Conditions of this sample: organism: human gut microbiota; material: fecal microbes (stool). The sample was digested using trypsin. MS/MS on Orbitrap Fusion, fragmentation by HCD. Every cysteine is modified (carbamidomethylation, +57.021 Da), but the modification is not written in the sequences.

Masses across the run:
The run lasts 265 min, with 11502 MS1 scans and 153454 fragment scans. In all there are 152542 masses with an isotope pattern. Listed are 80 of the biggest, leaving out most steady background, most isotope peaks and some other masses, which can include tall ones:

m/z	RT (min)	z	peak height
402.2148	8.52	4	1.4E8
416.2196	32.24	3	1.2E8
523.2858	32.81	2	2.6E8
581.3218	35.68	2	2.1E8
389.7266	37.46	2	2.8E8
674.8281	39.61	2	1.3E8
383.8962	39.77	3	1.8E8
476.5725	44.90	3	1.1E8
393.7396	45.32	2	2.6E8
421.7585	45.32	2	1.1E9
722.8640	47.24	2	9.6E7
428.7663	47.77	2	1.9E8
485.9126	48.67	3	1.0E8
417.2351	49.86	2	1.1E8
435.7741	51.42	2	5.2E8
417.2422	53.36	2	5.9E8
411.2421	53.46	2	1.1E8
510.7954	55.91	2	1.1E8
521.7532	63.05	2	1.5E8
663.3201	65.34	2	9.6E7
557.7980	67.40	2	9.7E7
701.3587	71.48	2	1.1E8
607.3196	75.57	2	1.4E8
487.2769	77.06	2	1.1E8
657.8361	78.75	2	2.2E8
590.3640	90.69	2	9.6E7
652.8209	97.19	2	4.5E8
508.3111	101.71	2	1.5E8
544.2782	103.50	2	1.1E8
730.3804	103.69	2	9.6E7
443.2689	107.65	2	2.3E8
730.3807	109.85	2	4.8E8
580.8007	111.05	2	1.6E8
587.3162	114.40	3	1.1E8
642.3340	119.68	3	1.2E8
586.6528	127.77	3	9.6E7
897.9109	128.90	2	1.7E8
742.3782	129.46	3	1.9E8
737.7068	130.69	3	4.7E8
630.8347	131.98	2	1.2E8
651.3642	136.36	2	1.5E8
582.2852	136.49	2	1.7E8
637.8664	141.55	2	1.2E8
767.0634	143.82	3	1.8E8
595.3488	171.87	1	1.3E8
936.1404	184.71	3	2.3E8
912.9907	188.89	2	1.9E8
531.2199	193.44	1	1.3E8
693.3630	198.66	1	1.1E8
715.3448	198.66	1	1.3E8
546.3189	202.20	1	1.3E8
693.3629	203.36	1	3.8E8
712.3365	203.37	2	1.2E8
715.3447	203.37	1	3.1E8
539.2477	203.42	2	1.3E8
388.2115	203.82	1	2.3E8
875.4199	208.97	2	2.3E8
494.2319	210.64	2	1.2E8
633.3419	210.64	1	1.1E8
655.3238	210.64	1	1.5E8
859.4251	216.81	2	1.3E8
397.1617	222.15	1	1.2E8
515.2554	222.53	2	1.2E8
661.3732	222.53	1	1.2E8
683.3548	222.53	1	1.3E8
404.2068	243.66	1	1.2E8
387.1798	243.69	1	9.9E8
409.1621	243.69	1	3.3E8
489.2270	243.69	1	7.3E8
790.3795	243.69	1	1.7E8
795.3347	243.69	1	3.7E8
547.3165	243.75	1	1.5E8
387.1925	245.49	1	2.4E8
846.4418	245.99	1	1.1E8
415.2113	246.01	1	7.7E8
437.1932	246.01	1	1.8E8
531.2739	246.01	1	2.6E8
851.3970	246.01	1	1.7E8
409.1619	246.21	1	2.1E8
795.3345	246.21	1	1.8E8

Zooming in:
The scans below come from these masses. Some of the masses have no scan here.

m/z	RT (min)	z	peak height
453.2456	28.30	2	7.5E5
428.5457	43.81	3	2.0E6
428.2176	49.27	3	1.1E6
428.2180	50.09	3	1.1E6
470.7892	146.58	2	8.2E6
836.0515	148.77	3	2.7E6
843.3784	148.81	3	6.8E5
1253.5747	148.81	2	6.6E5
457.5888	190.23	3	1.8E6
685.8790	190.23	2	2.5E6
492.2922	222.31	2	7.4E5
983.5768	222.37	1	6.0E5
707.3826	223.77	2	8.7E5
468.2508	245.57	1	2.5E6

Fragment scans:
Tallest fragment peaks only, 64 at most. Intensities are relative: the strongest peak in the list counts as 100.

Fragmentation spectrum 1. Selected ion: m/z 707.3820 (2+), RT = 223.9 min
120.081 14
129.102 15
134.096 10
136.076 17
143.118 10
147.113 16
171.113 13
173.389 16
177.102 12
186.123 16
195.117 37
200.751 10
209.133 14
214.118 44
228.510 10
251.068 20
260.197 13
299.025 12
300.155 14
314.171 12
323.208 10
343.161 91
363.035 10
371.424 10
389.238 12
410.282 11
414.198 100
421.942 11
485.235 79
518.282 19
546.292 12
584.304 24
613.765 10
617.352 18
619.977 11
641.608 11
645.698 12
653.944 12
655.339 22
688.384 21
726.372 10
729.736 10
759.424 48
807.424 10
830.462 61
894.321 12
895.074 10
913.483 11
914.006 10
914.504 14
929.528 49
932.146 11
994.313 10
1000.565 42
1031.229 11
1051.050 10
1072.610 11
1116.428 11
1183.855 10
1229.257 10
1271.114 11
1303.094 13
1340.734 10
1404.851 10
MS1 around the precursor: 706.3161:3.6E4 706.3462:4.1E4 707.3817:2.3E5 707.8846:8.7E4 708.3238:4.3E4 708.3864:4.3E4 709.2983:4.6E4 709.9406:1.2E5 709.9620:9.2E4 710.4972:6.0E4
Explained peaks: 147.113 [y1 +K] | 260.197 [y2 +L] | 389.238 [y3 +E] | 518.282 [y4 +E] | 617.352 [y5 +V] | 688.384 [y6 +A] | 759.424 [y7 +A] | 830.462 [y8 +A] | 929.528 [y9 +V] | 1000.565 [y10 +A] | 214.118 [b2 +[Carbamyl]-GI] | 343.161 [b3 +E] | 414.198 [b4 +A] | 485.235 [b5 +A] | 584.304 [b6 +V] | 655.339 [b7 +A] | 726.372 [b8 +A] | 129.102 [y1-H2O] | 186.123 [a2] | 143.118 [internal AV-CO] | 171.113 [internal AV] | 300.155 [internal AVE] | 314.171 [internal IEA]
Plausible peptides:
  [Carbamyl]-GIEAAVAAAVEELK	90%

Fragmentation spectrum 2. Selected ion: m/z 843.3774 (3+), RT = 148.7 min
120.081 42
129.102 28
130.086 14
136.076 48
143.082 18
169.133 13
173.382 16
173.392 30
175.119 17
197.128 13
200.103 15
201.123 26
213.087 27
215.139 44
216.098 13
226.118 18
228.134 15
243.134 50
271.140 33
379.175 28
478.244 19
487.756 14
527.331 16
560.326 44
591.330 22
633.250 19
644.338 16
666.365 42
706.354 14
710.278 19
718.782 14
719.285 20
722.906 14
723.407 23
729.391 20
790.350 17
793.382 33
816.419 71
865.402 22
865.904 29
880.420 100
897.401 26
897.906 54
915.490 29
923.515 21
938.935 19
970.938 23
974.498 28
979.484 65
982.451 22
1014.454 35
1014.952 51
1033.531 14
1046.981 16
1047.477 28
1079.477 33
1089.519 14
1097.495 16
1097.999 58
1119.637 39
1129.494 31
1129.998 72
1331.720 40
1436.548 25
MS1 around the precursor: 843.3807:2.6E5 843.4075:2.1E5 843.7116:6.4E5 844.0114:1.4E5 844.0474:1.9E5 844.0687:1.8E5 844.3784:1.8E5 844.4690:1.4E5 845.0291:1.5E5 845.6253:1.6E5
Explained peaks: 175.119 [y1 +R] | 379.175 [y3 +GM[Oxidation]] | 478.244 [y4 +V] | 591.330 [y5 +I] | 706.354 [y6 +D] | 793.382 [y7 +S] | 880.420 [y8 +S] | 979.484 [y9 +V] | 897.401 [y16 2+] | 970.938 [y17 2+ +F] | 1014.454 [y18 2+ +S] | 1129.494 [y20 2+ +TE] | 143.082 [b2 +AA] | 271.140 [b3 +Q] | 1436.548 [b13] | 527.331 [y5-CH4SO] | 729.391 [y7-CH4SO] | 816.419 [y8-CH4SO] | 915.490 [y9-CH4SO] | 865.402 [y16-CH4SO 2+] | 938.935 [y17-CH4SO 2+] | 982.451 [y18-CH4SO 2+] | 1097.495 [y20-CH4SO 2+] | 120.081 [immonium F] | 136.076 [immonium Y] | 865.904 [y16-CH4SO 2+ M+1] | 897.906 [y16 2+ M+1] | 1014.952 [y18 2+ M+1] | 1129.998 [y20 2+ M+1]
Plausible peptides:
  AAQTESFGYNTDEIVSSDIVGM[Oxidation]R + a sodium ion in place of a proton (+21.982 Da) (site open)	90%

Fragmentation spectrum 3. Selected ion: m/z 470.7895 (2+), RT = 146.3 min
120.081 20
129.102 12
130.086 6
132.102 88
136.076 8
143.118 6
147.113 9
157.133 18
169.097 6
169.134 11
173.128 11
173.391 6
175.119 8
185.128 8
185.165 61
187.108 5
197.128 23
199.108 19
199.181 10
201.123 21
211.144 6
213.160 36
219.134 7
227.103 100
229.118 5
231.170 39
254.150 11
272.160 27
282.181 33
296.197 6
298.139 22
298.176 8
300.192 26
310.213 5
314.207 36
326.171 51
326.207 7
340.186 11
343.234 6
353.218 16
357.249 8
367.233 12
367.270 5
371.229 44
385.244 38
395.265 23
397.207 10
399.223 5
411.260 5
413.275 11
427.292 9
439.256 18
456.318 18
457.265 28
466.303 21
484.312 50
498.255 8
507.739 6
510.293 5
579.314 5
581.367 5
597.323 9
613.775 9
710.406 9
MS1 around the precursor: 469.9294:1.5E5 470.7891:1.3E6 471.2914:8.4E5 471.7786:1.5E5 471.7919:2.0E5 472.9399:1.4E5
Explained peaks: 132.102 [y1 +L] | 231.170 [y2 +V] | 457.265 [y4 +PE] | 213.160 [b2 +IV] | 300.192 [b3 +S] | 413.275 [b4 +L] | 484.312 [b5 +A] | 581.367 [b6 +P] | 710.406 [b7 +E] | 439.256 [y4-H2O] | 510.293 [y5-H2O] | 282.181 [b3-H2O] | 395.265 [b4-H2O] | 466.303 [b5-H2O] | 185.165 [a2] | 456.318 [a5] | 254.150 [internal SLA-H2O] | 272.160 [internal SLA] | 298.139 [internal APE] | 326.171 [internal PEV] | 371.229 [internal VSLA] | 397.207 [internal APEV]
Plausible peptides:
  IVSLAPEVL	70%
  IVSLAPEVI	25%
The sequence fits with Ile and with Leu.

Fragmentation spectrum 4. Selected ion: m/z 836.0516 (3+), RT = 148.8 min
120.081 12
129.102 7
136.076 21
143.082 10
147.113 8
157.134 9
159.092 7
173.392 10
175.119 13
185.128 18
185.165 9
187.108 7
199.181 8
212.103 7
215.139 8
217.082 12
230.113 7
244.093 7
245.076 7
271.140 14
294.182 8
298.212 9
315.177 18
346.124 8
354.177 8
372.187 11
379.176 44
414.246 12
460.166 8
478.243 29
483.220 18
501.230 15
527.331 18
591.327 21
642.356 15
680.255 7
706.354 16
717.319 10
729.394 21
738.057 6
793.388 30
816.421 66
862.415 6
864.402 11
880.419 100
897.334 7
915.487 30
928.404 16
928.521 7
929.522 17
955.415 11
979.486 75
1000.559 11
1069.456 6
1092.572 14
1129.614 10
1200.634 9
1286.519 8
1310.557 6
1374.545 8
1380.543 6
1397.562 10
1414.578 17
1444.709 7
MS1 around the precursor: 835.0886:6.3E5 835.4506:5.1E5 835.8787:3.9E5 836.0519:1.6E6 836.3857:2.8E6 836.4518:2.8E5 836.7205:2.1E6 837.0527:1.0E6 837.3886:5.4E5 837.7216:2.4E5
Compared with scan 2, the neutral mass is about 21.98 Da lighter. Shared peaks include that scan's y1, y3, y4, y5, y6, y7, y8 and y9. Shifted by that mass: that scan's b13 to 1414.578.
Explained peaks: 175.119 [y1 +R] | 379.176 [y3 +GM[Oxidation]] | 478.243 [y4 +V] | 591.327 [y5 +I] | 706.354 [y6 +D] | 793.388 [y7 +S] | 880.419 [y8 +S] | 979.486 [y9 +V] | 1092.572 [y10 +I] | 143.082 [b2 +AA] | 271.140 [b3 +Q] | 372.187 [b4 +T] | 501.230 [b5 +E] | 955.415 [b9] | 1069.456 [b10 +N] | 1414.578 [b13 +TDE] | 315.177 [y3-CH4SO] | 414.246 [y4-CH4SO] | 527.331 [y5-CH4SO] | 642.356 [y6-CH4SO] | 729.394 [y7-CH4SO] | 816.421 [y8-CH4SO] | 862.415 [y8-H2O] | 915.487 [y9-CH4SO] | 354.177 [b4-H2O] | 483.220 [b5-H2O] | 717.319 [b7-H2O] | 187.108 [internal VS] | 212.103 [internal QT-H2O] | 217.082 [internal ES] | 230.113 [internal QT] | 245.076 [internal DE] | 346.124 [internal TDE] | 460.166 [internal NTDE] | 120.081 [immonium F] | 136.076 [immonium Y]
Plausible peptides:
  AAQTESFGYNTDEIVSSDIVGM[Oxidation]R	99%

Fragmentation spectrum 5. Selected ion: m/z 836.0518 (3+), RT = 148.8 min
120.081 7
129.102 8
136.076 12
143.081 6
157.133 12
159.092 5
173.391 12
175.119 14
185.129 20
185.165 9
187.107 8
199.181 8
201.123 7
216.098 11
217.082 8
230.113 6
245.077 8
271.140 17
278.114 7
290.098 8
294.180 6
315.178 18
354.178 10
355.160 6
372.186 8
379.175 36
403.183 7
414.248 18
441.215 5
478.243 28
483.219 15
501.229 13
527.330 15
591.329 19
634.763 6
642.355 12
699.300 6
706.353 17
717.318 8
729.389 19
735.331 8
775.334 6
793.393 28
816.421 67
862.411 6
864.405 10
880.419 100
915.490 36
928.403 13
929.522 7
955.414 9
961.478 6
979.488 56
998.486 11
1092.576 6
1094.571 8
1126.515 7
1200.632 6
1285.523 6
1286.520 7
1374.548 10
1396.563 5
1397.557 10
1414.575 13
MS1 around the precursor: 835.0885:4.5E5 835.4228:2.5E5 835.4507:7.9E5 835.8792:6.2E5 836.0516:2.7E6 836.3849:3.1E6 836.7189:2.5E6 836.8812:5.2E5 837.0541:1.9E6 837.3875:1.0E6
Same precursor as scan 4 and at about the same time. Recurring here: scan 4's y3, y4, y5, y6, y7, y8, y9 and y10.
Explained peaks: 175.119 [y1 +R] | 379.175 [y3 +GM[Oxidation]] | 478.243 [y4 +V] | 591.329 [y5 +I] | 706.353 [y6 +D] | 793.393 [y7 +S] | 880.419 [y8 +S] | 979.488 [y9 +V] | 1092.576 [y10 +I] | 143.081 [b2 +AA] | 271.140 [b3 +Q] | 372.186 [b4 +T] | 501.229 [b5 +E] | 735.331 [b7 +SF] | 955.414 [b9 +GY] | 1285.523 [b12 +NTD] | 1414.575 [b13 +E] | 315.178 [y3-CH4SO] | 414.248 [y4-CH4SO] | 527.330 [y5-CH4SO] | 642.355 [y6-CH4SO] | 729.389 [y7-CH4SO] | 816.421 [y8-CH4SO] | 862.411 [y8-H2O] | 915.490 [y9-CH4SO] | 961.478 [y9-H2O] | 354.178 [b4-H2O] | 355.160 [b4-NH3] | 483.219 [b5-H2O] | 717.318 [b7-H2O] | 1396.563 [b13-H2O] | 1397.557 [b13-NH3] | 187.107 [internal VS] | 216.098 [internal NT] | 217.082 [internal ES] | 230.113 [internal QT] | 245.077 [internal DE] | 278.114 [internal YN] | 290.098 [internal SSD] | 403.183 [internal SSDI] | 120.081 [immonium F] | 136.076 [immonium Y] | 1286.520 [b12 M+1]
Plausible peptides:
  AAQTESFGYNTDEIVSSDIVGM[Oxidation]R	99%

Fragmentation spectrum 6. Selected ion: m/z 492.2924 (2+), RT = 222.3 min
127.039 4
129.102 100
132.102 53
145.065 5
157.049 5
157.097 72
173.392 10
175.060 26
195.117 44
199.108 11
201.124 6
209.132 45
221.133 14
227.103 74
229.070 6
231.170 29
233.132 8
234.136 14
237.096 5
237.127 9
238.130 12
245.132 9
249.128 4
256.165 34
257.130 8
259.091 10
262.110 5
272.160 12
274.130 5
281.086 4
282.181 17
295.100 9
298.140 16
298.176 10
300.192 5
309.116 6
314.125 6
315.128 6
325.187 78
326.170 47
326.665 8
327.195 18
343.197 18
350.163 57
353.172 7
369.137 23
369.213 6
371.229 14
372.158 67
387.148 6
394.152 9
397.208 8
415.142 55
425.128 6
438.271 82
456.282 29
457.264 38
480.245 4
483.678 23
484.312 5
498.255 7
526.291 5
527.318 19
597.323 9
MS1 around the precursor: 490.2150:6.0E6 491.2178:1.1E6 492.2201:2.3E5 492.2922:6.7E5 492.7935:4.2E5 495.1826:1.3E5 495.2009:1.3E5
Explained peaks: 132.102 [y1 +L] | 231.170 [y2 +V] | 457.264 [y4 +PE] | 157.097 [b1 +[Carbamyl]-I] | 256.165 [b2 +V] | 343.197 [b3 +S] | 456.282 [b4 +L] | 527.318 [b5 +A] | 325.187 [b3-H2O] | 438.271 [b4-H2O] | 129.102 [a1] | 199.108 [internal PE-CO] | 201.124 [internal SL] | 227.103 [internal PE] | 272.160 [internal SLA] | 282.181 [internal LAP] | 298.140 [internal APE] | 300.192 [internal VSL] | 326.170 [internal PEV] | 369.213 [internal SLAP] | 371.229 [internal VSLA] | 397.208 [internal APEV]
Plausible peptides:
  [Carbamyl]-IVSLAPEVL	90%

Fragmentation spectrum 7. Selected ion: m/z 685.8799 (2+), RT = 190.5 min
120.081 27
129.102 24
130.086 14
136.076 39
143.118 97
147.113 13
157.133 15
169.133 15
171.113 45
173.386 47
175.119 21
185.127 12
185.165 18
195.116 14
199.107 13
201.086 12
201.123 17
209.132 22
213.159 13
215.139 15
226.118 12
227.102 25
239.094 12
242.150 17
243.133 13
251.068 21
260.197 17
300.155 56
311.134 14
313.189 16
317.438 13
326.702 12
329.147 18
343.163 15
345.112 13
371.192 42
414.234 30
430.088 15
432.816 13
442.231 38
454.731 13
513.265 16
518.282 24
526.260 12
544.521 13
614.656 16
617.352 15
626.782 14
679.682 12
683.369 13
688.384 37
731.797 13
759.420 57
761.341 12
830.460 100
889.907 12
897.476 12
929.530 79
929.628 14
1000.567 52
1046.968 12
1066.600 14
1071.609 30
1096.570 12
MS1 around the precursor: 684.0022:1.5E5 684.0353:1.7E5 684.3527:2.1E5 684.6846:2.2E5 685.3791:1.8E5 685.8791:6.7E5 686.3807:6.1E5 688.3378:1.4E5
Compared with scan 1, the neutral mass is about 43.00 Da lighter. Shared peaks include that scan's y2, y4, y5, y6, y7, y8, y9 and y10. Moved by the same mass: scan 1's b2 to 171.113, b3 to 300.155, b4 to 371.192, b5 to 442.231, b8 to 683.369.
Explained peaks: 147.113 [y1 +K] | 260.197 [y2 +L] | 518.282 [y4 +EE] | 617.352 [y5 +V] | 688.384 [y6 +A] | 759.420 [y7 +A] | 830.460 [y8 +A] | 929.530 [y9 +V] | 1000.567 [y10 +A] | 1071.609 [y11 +A] | 171.113 [b2 +GI] | 300.155 [b3 +E] | 371.192 [b4 +A] | 442.231 [b5 +A] | 683.369 [b8 +VAA] | 129.102 [y1-H2O] | 130.086 [y1-NH3] | 143.118 [a2] | 414.234 [a5] | 201.086 [internal EA] | 215.139 [internal IE-CO] | 242.150 [internal AAV] | 243.133 [internal IE] | 313.189 [internal AAVA]
Plausible peptides:
  GIEAAVAAAVEELK	99%

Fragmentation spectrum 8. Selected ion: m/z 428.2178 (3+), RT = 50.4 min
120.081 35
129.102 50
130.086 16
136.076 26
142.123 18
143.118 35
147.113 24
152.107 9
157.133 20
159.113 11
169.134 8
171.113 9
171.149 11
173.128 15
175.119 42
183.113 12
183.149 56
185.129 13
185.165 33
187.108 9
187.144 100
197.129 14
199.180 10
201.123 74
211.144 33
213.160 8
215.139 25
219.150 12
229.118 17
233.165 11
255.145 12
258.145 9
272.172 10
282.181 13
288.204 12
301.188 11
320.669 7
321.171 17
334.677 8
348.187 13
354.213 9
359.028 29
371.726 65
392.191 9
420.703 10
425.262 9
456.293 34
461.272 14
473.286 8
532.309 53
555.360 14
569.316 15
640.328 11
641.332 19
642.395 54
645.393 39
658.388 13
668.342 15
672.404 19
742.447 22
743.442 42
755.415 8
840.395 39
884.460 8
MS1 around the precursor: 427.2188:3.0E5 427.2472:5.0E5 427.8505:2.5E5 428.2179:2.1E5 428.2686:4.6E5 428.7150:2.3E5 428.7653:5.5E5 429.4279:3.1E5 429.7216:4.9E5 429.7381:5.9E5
Explained peaks: 175.119 [y1 +R] | 288.204 [y2 +I] | 425.262 [y3 +H] | 668.342 [y5 +NE] | 334.677 [y5 2+] | 392.191 [y6 2+ +D] | 840.395 [y7 +G] | 420.703 [y7 2+] | 215.139 [b2 +TI] | 197.129 [b2-H2O] | 187.144 [a2]
Plausible peptides:
  TIDLGDNEHIR	99%

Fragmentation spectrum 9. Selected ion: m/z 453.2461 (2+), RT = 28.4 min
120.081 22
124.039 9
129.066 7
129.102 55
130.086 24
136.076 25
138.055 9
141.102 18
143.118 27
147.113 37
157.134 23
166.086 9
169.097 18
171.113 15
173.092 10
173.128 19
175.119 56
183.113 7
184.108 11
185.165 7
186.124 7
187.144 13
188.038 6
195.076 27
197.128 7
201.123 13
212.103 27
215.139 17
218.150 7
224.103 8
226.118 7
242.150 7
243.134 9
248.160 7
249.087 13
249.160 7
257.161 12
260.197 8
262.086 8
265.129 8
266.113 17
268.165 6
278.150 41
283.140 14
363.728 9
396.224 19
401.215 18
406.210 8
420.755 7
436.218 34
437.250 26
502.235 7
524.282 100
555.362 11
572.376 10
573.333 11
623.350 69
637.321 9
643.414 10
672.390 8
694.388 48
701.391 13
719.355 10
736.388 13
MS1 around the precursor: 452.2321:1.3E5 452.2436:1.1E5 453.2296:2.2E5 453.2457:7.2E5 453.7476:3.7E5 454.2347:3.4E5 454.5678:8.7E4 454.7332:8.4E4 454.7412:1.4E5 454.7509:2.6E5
Explained peaks: 175.119 [y1 +R] | 437.250 [y3 +YV] | 524.282 [y4 +S] | 623.350 [y5 +V] | 694.388 [y6 +A] | 396.224 [y7 2+ +P] | 212.103 [b2 +NP] | 283.140 [b3 +A] | 257.161 [y2-NH3] | 195.076 [b2-NH3] | 265.129 [b3-H2O] | 266.113 [b3-NH3] | 184.108 [a2] | 141.102 [internal PA-CO] | 143.118 [internal AV-CO] | 169.097 [internal PA] | 171.113 [internal AV] | 268.165 [internal PAV] | 136.076 [immonium Y]
Plausible peptides:
  NPAVSYVR	99%

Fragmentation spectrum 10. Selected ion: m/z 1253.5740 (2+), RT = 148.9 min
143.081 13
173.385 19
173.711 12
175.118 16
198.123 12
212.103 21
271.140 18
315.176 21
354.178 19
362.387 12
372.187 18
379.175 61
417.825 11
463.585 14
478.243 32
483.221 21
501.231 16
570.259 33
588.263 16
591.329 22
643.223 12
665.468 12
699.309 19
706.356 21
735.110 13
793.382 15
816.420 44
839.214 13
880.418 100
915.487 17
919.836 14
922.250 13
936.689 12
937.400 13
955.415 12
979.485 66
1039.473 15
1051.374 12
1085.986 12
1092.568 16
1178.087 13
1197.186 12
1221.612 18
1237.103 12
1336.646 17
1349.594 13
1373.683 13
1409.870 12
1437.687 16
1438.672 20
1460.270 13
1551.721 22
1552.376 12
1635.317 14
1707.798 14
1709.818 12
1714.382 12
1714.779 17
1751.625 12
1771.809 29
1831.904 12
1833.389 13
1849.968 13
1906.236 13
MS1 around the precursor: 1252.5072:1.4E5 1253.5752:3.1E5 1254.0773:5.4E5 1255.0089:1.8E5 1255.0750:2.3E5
Same neutral mass as scan 5, in a different charge state and at about the same time. The peaks in common include scan 5's y3, y4, y5, y6, y7, y8, y9 and y10.
Explained peaks: 175.118 [y1 +R] | 379.175 [y3 +GM[Oxidation]] | 478.243 [y4 +V] | 591.329 [y5 +I] | 706.356 [y6 +D] | 793.382 [y7 +S] | 880.418 [y8 +S] | 979.485 [y9 +V] | 1092.568 [y10 +I] | 1221.612 [y11 +E] | 1336.646 [y12 +D] | 1437.687 [y13 +T] | 1551.721 [y14 +N] | 1714.779 [y15 +Y] | 1771.809 [y16 +G] | 143.081 [b2 +AA] | 271.140 [b3 +Q] | 372.187 [b4 +T] | 501.231 [b5 +E] | 588.263 [b6 +S] | 955.415 [b9 +FGY] | 315.176 [y3-CH4SO] | 816.420 [y8-CH4SO] | 915.487 [y9-CH4SO] | 1373.683 [y13-CH4SO] | 354.178 [b4-H2O] | 483.221 [b5-H2O] | 937.400 [b9-H2O]
Plausible peptides:
  AAQTESFGYNTDEIVSSDIVGM[Oxidation]R	99%

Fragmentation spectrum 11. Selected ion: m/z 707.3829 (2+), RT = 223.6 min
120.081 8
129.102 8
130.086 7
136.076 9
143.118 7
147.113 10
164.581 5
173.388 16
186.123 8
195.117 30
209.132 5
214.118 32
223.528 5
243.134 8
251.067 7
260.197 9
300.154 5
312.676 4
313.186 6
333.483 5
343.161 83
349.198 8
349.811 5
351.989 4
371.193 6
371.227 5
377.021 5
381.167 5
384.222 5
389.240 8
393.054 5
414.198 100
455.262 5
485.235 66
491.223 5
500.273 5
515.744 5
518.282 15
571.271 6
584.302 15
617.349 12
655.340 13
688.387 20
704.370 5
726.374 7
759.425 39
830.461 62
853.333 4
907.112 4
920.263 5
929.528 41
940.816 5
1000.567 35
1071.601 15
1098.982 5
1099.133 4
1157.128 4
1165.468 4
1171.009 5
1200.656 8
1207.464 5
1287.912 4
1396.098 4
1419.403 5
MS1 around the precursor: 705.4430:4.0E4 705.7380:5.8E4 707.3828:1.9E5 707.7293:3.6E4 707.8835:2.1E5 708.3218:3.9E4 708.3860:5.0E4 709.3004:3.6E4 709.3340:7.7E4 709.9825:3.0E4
The same precursor as scan 1 and at about the same time. Recurring here: that scan's y3, y4, y5, y6, y7, y8, y9 and y10.
Explained peaks: 147.113 [y1 +K] | 260.197 [y2 +L] | 389.240 [y3 +E] | 518.282 [y4 +E] | 617.349 [y5 +V] | 688.387 [y6 +A] | 759.425 [y7 +A] | 830.461 [y8 +A] | 929.528 [y9 +V] | 1000.567 [y10 +A] | 1071.601 [y11 +A] | 1200.656 [y12 +E] | 214.118 [b2 +[Carbamyl]-GI] | 343.161 [b3 +E] | 414.198 [b4 +A] | 485.235 [b5 +A] | 584.302 [b6 +V] | 655.340 [b7 +A] | 726.374 [b8 +A] | 129.102 [y1-H2O] | 130.086 [y1-NH3] | 371.227 [y3-H2O] | 500.273 [y4-H2O] | 186.123 [a2] | 243.134 [internal IE] | 300.154 [internal AVE] | 313.186 [internal AAVA] | 371.193 [internal EAAV]
Plausible peptides:
  [Carbamyl]-GIEAAVAAAVEELK	90%

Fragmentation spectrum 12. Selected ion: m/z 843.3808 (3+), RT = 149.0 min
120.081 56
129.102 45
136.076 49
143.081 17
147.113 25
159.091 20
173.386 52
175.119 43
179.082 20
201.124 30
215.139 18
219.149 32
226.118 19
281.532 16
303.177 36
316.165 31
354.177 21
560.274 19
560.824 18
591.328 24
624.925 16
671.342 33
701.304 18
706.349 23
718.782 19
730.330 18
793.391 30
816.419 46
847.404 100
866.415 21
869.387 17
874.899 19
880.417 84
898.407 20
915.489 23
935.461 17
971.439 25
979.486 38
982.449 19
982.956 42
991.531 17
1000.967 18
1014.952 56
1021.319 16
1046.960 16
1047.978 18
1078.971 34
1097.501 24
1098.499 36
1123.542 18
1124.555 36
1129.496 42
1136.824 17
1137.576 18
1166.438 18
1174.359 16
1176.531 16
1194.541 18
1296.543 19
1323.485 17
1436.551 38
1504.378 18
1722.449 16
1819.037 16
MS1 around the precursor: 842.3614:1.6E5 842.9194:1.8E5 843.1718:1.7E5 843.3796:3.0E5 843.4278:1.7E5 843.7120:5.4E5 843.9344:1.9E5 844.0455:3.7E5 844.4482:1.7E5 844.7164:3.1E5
The same precursor as scan 2 and at about the same time. The peaks in common include scan 2's b13, y1, y5, y6, y7, y8, y9 and y20 2+.
Explained peaks: 175.119 [y1 +R] | 591.328 [y5] | 706.349 [y6 +D] | 793.391 [y7 +S] | 880.417 [y8 +S] | 979.486 [y9 +V] | 730.330 [y13 2+] | 1078.971 [y19 2+] | 1129.496 [y20 2+ +T] | 143.081 [b2 +AA] | 1436.551 [b13] | 816.419 [y8-CH4SO] | 915.489 [y9-CH4SO] | 1097.501 [y20-CH4SO 2+] | 354.177 [b4-H2O] | 120.081 [immonium F] | 136.076 [immonium Y]
Plausible peptides:
  AAQTESFGYNTDEIVSSDIVGM[Oxidation]R with a sodium ion in place of a proton (+21.982 Da); the site is not settled	90%

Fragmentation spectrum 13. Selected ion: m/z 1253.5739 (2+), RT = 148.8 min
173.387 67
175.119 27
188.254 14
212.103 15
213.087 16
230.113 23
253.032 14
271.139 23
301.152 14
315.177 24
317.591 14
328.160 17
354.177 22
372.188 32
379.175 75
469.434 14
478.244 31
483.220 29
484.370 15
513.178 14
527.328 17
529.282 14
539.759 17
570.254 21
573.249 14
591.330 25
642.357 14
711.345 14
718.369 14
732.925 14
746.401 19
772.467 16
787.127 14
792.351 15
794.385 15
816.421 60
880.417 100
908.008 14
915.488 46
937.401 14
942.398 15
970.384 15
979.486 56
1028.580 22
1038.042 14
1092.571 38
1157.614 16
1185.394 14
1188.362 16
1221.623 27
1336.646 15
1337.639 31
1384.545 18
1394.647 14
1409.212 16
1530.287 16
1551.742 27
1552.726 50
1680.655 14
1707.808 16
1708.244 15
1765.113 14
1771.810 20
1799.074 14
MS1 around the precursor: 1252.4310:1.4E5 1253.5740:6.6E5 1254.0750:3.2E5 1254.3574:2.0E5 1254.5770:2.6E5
Same precursor as scan 10 and at about the same time. The peaks in common include scan 10's y5, y8, y9, y10, y11, y12, y14 and y16.
Explained peaks: 175.119 [y1 +R] | 379.175 [y3 +GM[Oxidation]] | 478.244 [y4 +V] | 591.330 [y5 +I] | 880.417 [y8 +SSD] | 979.486 [y9 +V] | 1092.571 [y10 +I] | 1221.623 [y11 +E] | 1336.646 [y12 +D] | 1551.742 [y14 +NT] | 1771.810 [y16 +GY] | 271.139 [b3 +AAQ] | 372.188 [b4 +T] | 792.351 [b8] | 315.177 [y3-CH4SO] | 527.328 [y5-CH4SO] | 642.357 [y6-CH4SO] | 816.421 [y8-CH4SO] | 915.488 [y9-CH4SO] | 1157.614 [y11-CH4SO] | 1707.808 [y16-CH4SO] | 354.177 [b4-H2O] | 483.220 [b5-H2O] | 570.254 [b6-H2O] | 937.401 [b9-H2O] | 212.103 [internal QT-H2O] | 230.113 [internal QT] | 301.152 [internal AQT]
Plausible peptides:
  AAQTESFGYNTDEIVSSDIVGM[Oxidation]R	99%

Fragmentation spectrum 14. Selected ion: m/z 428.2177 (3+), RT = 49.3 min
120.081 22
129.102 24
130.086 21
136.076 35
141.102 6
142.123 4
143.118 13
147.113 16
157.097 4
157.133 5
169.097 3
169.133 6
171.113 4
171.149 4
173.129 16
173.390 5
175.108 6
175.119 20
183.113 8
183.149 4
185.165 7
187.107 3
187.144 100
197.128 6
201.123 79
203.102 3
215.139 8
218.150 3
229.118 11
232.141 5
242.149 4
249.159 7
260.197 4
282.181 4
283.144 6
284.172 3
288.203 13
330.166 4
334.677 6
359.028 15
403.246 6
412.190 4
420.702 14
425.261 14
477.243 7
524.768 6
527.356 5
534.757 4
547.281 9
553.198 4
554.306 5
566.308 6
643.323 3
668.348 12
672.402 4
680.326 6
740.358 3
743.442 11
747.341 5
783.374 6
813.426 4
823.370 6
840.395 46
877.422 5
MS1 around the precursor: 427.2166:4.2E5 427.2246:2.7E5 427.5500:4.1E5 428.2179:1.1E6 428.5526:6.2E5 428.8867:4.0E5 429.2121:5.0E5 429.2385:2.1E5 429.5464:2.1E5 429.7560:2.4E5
The same precursor as scan 8. Shared peaks include scan 8's b2, y1, y2, y3, y5, y5 2+, y7 and y7 2+.
Explained peaks: 175.119 [y1 +R] | 288.203 [y2 +I] | 425.261 [y3 +H] | 554.306 [y4 +E] | 668.348 [y5 +N] | 334.677 [y5 2+] | 783.374 [y6 +D] | 840.395 [y7 +G] | 420.702 [y7 2+] | 477.243 [y8 2+ +L] | 534.757 [y9 2+ +D] | 215.139 [b2 +TI] | 330.166 [b3 +D] | 823.370 [y7-NH3] | 412.190 [y7-NH3 2+] | 197.128 [b2-H2O] | 187.144 [a2]
Plausible peptides:
  TIDLGDNEHIR	99%

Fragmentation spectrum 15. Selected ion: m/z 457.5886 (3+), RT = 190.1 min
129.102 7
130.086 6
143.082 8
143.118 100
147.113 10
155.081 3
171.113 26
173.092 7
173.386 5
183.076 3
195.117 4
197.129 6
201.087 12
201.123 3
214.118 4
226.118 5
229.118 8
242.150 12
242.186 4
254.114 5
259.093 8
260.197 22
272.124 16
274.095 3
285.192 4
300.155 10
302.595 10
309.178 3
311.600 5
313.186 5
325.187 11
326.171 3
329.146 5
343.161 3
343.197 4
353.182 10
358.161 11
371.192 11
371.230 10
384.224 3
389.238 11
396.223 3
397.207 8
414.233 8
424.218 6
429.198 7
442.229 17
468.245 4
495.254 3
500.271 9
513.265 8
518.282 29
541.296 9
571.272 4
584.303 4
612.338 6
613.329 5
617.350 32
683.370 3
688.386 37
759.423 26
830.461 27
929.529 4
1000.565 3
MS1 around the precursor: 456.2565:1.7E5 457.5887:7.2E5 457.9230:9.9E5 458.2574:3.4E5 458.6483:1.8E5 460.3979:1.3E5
Same neutral mass as scan 7, in a different charge state and at about the same time. Shared peaks include scan 7's y2, y4, y5, y6, y7, y8, y9 and y10.
Explained peaks: 147.113 [y1 +K] | 260.197 [y2 +L] | 389.238 [y3 +E] | 518.282 [y4 +E] | 617.350 [y5 +V] | 309.178 [y5 2+] | 688.386 [y6 +A] | 759.423 [y7 +A] | 830.461 [y8 +A] | 929.529 [y9 +V] | 1000.565 [y10 +A] | 171.113 [b2 +GI] | 300.155 [b3 +E] | 371.192 [b4 +A] | 442.229 [b5 +A] | 541.296 [b6 +V] | 612.338 [b7 +A] | 683.370 [b8 +A] | 129.102 [y1-H2O] | 130.086 [y1-NH3] | 242.186 [y2-H2O] | 371.230 [y3-H2O] | 500.271 [y4-H2O] | 353.182 [b4-H2O] | 424.218 [b5-H2O] | 143.118 [a2] | 343.197 [a4] | 414.233 [a5] | 143.082 [internal AA] | 173.092 [internal EA-CO] | 183.076 [internal EA-H2O] | 201.087 [internal EA] | 201.123 [internal VE-CO] | 214.118 [internal AAA] | 229.118 [internal VE] | 242.150 [internal AAV] | 254.114 [internal EAA-H2O] | 259.093 [internal EE] | 272.124 [internal EAA] | 313.186 [internal AAVA] | 358.161 [internal VEE] | 429.198 [internal AVEE]
Plausible peptides:
  GIEAAVAAAVEELK	99%

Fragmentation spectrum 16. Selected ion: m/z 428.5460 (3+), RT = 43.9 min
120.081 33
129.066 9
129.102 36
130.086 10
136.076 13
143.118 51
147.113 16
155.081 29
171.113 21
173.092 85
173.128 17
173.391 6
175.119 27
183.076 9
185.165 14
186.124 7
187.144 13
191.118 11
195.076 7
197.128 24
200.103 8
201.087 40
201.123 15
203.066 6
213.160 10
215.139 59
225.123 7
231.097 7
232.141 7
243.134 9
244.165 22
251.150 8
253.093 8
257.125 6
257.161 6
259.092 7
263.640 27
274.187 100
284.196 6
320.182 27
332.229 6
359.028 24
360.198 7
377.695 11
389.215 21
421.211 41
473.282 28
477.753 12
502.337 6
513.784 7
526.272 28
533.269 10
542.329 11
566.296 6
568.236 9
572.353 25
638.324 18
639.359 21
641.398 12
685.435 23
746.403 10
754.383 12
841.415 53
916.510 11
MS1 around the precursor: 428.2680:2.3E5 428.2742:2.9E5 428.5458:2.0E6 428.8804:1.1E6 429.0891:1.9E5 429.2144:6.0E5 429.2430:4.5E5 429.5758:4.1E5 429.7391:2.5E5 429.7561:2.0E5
Explained peaks: 175.119 [y1 +R] | 274.187 [y2 +V] | 389.215 [y3 +D] | 526.272 [y4 +H] | 263.640 [y4 2+] | 639.359 [y5 +L] | 320.182 [y5 2+] | 754.383 [y6 +D] | 377.695 [y6 2+] | 841.415 [y7 +S] | 421.211 [y7 2+] | 477.753 [y8 2+ +I] | 201.087 [b2 +AE] | 257.161 [y2-NH3] | 533.269 [y9-H2O 2+] | 183.076 [b2-H2O] | 173.092 [a2] | 173.128 [internal IS-CO] | 201.123 [internal IS] | 203.066 [internal SD] | 215.139 [internal EI-CO] | 225.123 [internal EI-H2O] | 231.097 [internal EE-CO] | 243.134 [internal EI] | 251.150 [internal LH] | 253.093 [internal HD] | 259.092 [internal EE]
Plausible peptides:
  AEEISDLHDVR	99%

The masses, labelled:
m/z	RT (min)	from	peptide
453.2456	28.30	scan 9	NPAVSYVR
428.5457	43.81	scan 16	AEEISDLHDVR
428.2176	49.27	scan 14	TIDLGDNEHIR
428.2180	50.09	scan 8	TIDLGDNEHIR
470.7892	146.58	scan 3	IVSLAPEVL (I or L uncertain)
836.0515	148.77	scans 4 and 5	AAQTESFGYNTDEIVSSDIVGM[Oxidation]R
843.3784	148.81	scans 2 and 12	AAQTESFGYNTDEIVSSDIVGM[Oxidation]R with a sodium ion in place of a proton (+21.982 Da) (unlocalised)
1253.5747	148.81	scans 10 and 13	AAQTESFGYNTDEIVSSDIVGM[Oxidation]R
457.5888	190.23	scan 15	GIEAAVAAAVEELK
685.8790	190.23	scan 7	GIEAAVAAAVEELK
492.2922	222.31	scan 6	[Carbamyl]-IVSLAPEVL
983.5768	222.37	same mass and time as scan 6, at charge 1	[Carbamyl]-IVSLAPEVL
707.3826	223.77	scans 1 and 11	[Carbamyl]-GIEAAVAAAVEELK
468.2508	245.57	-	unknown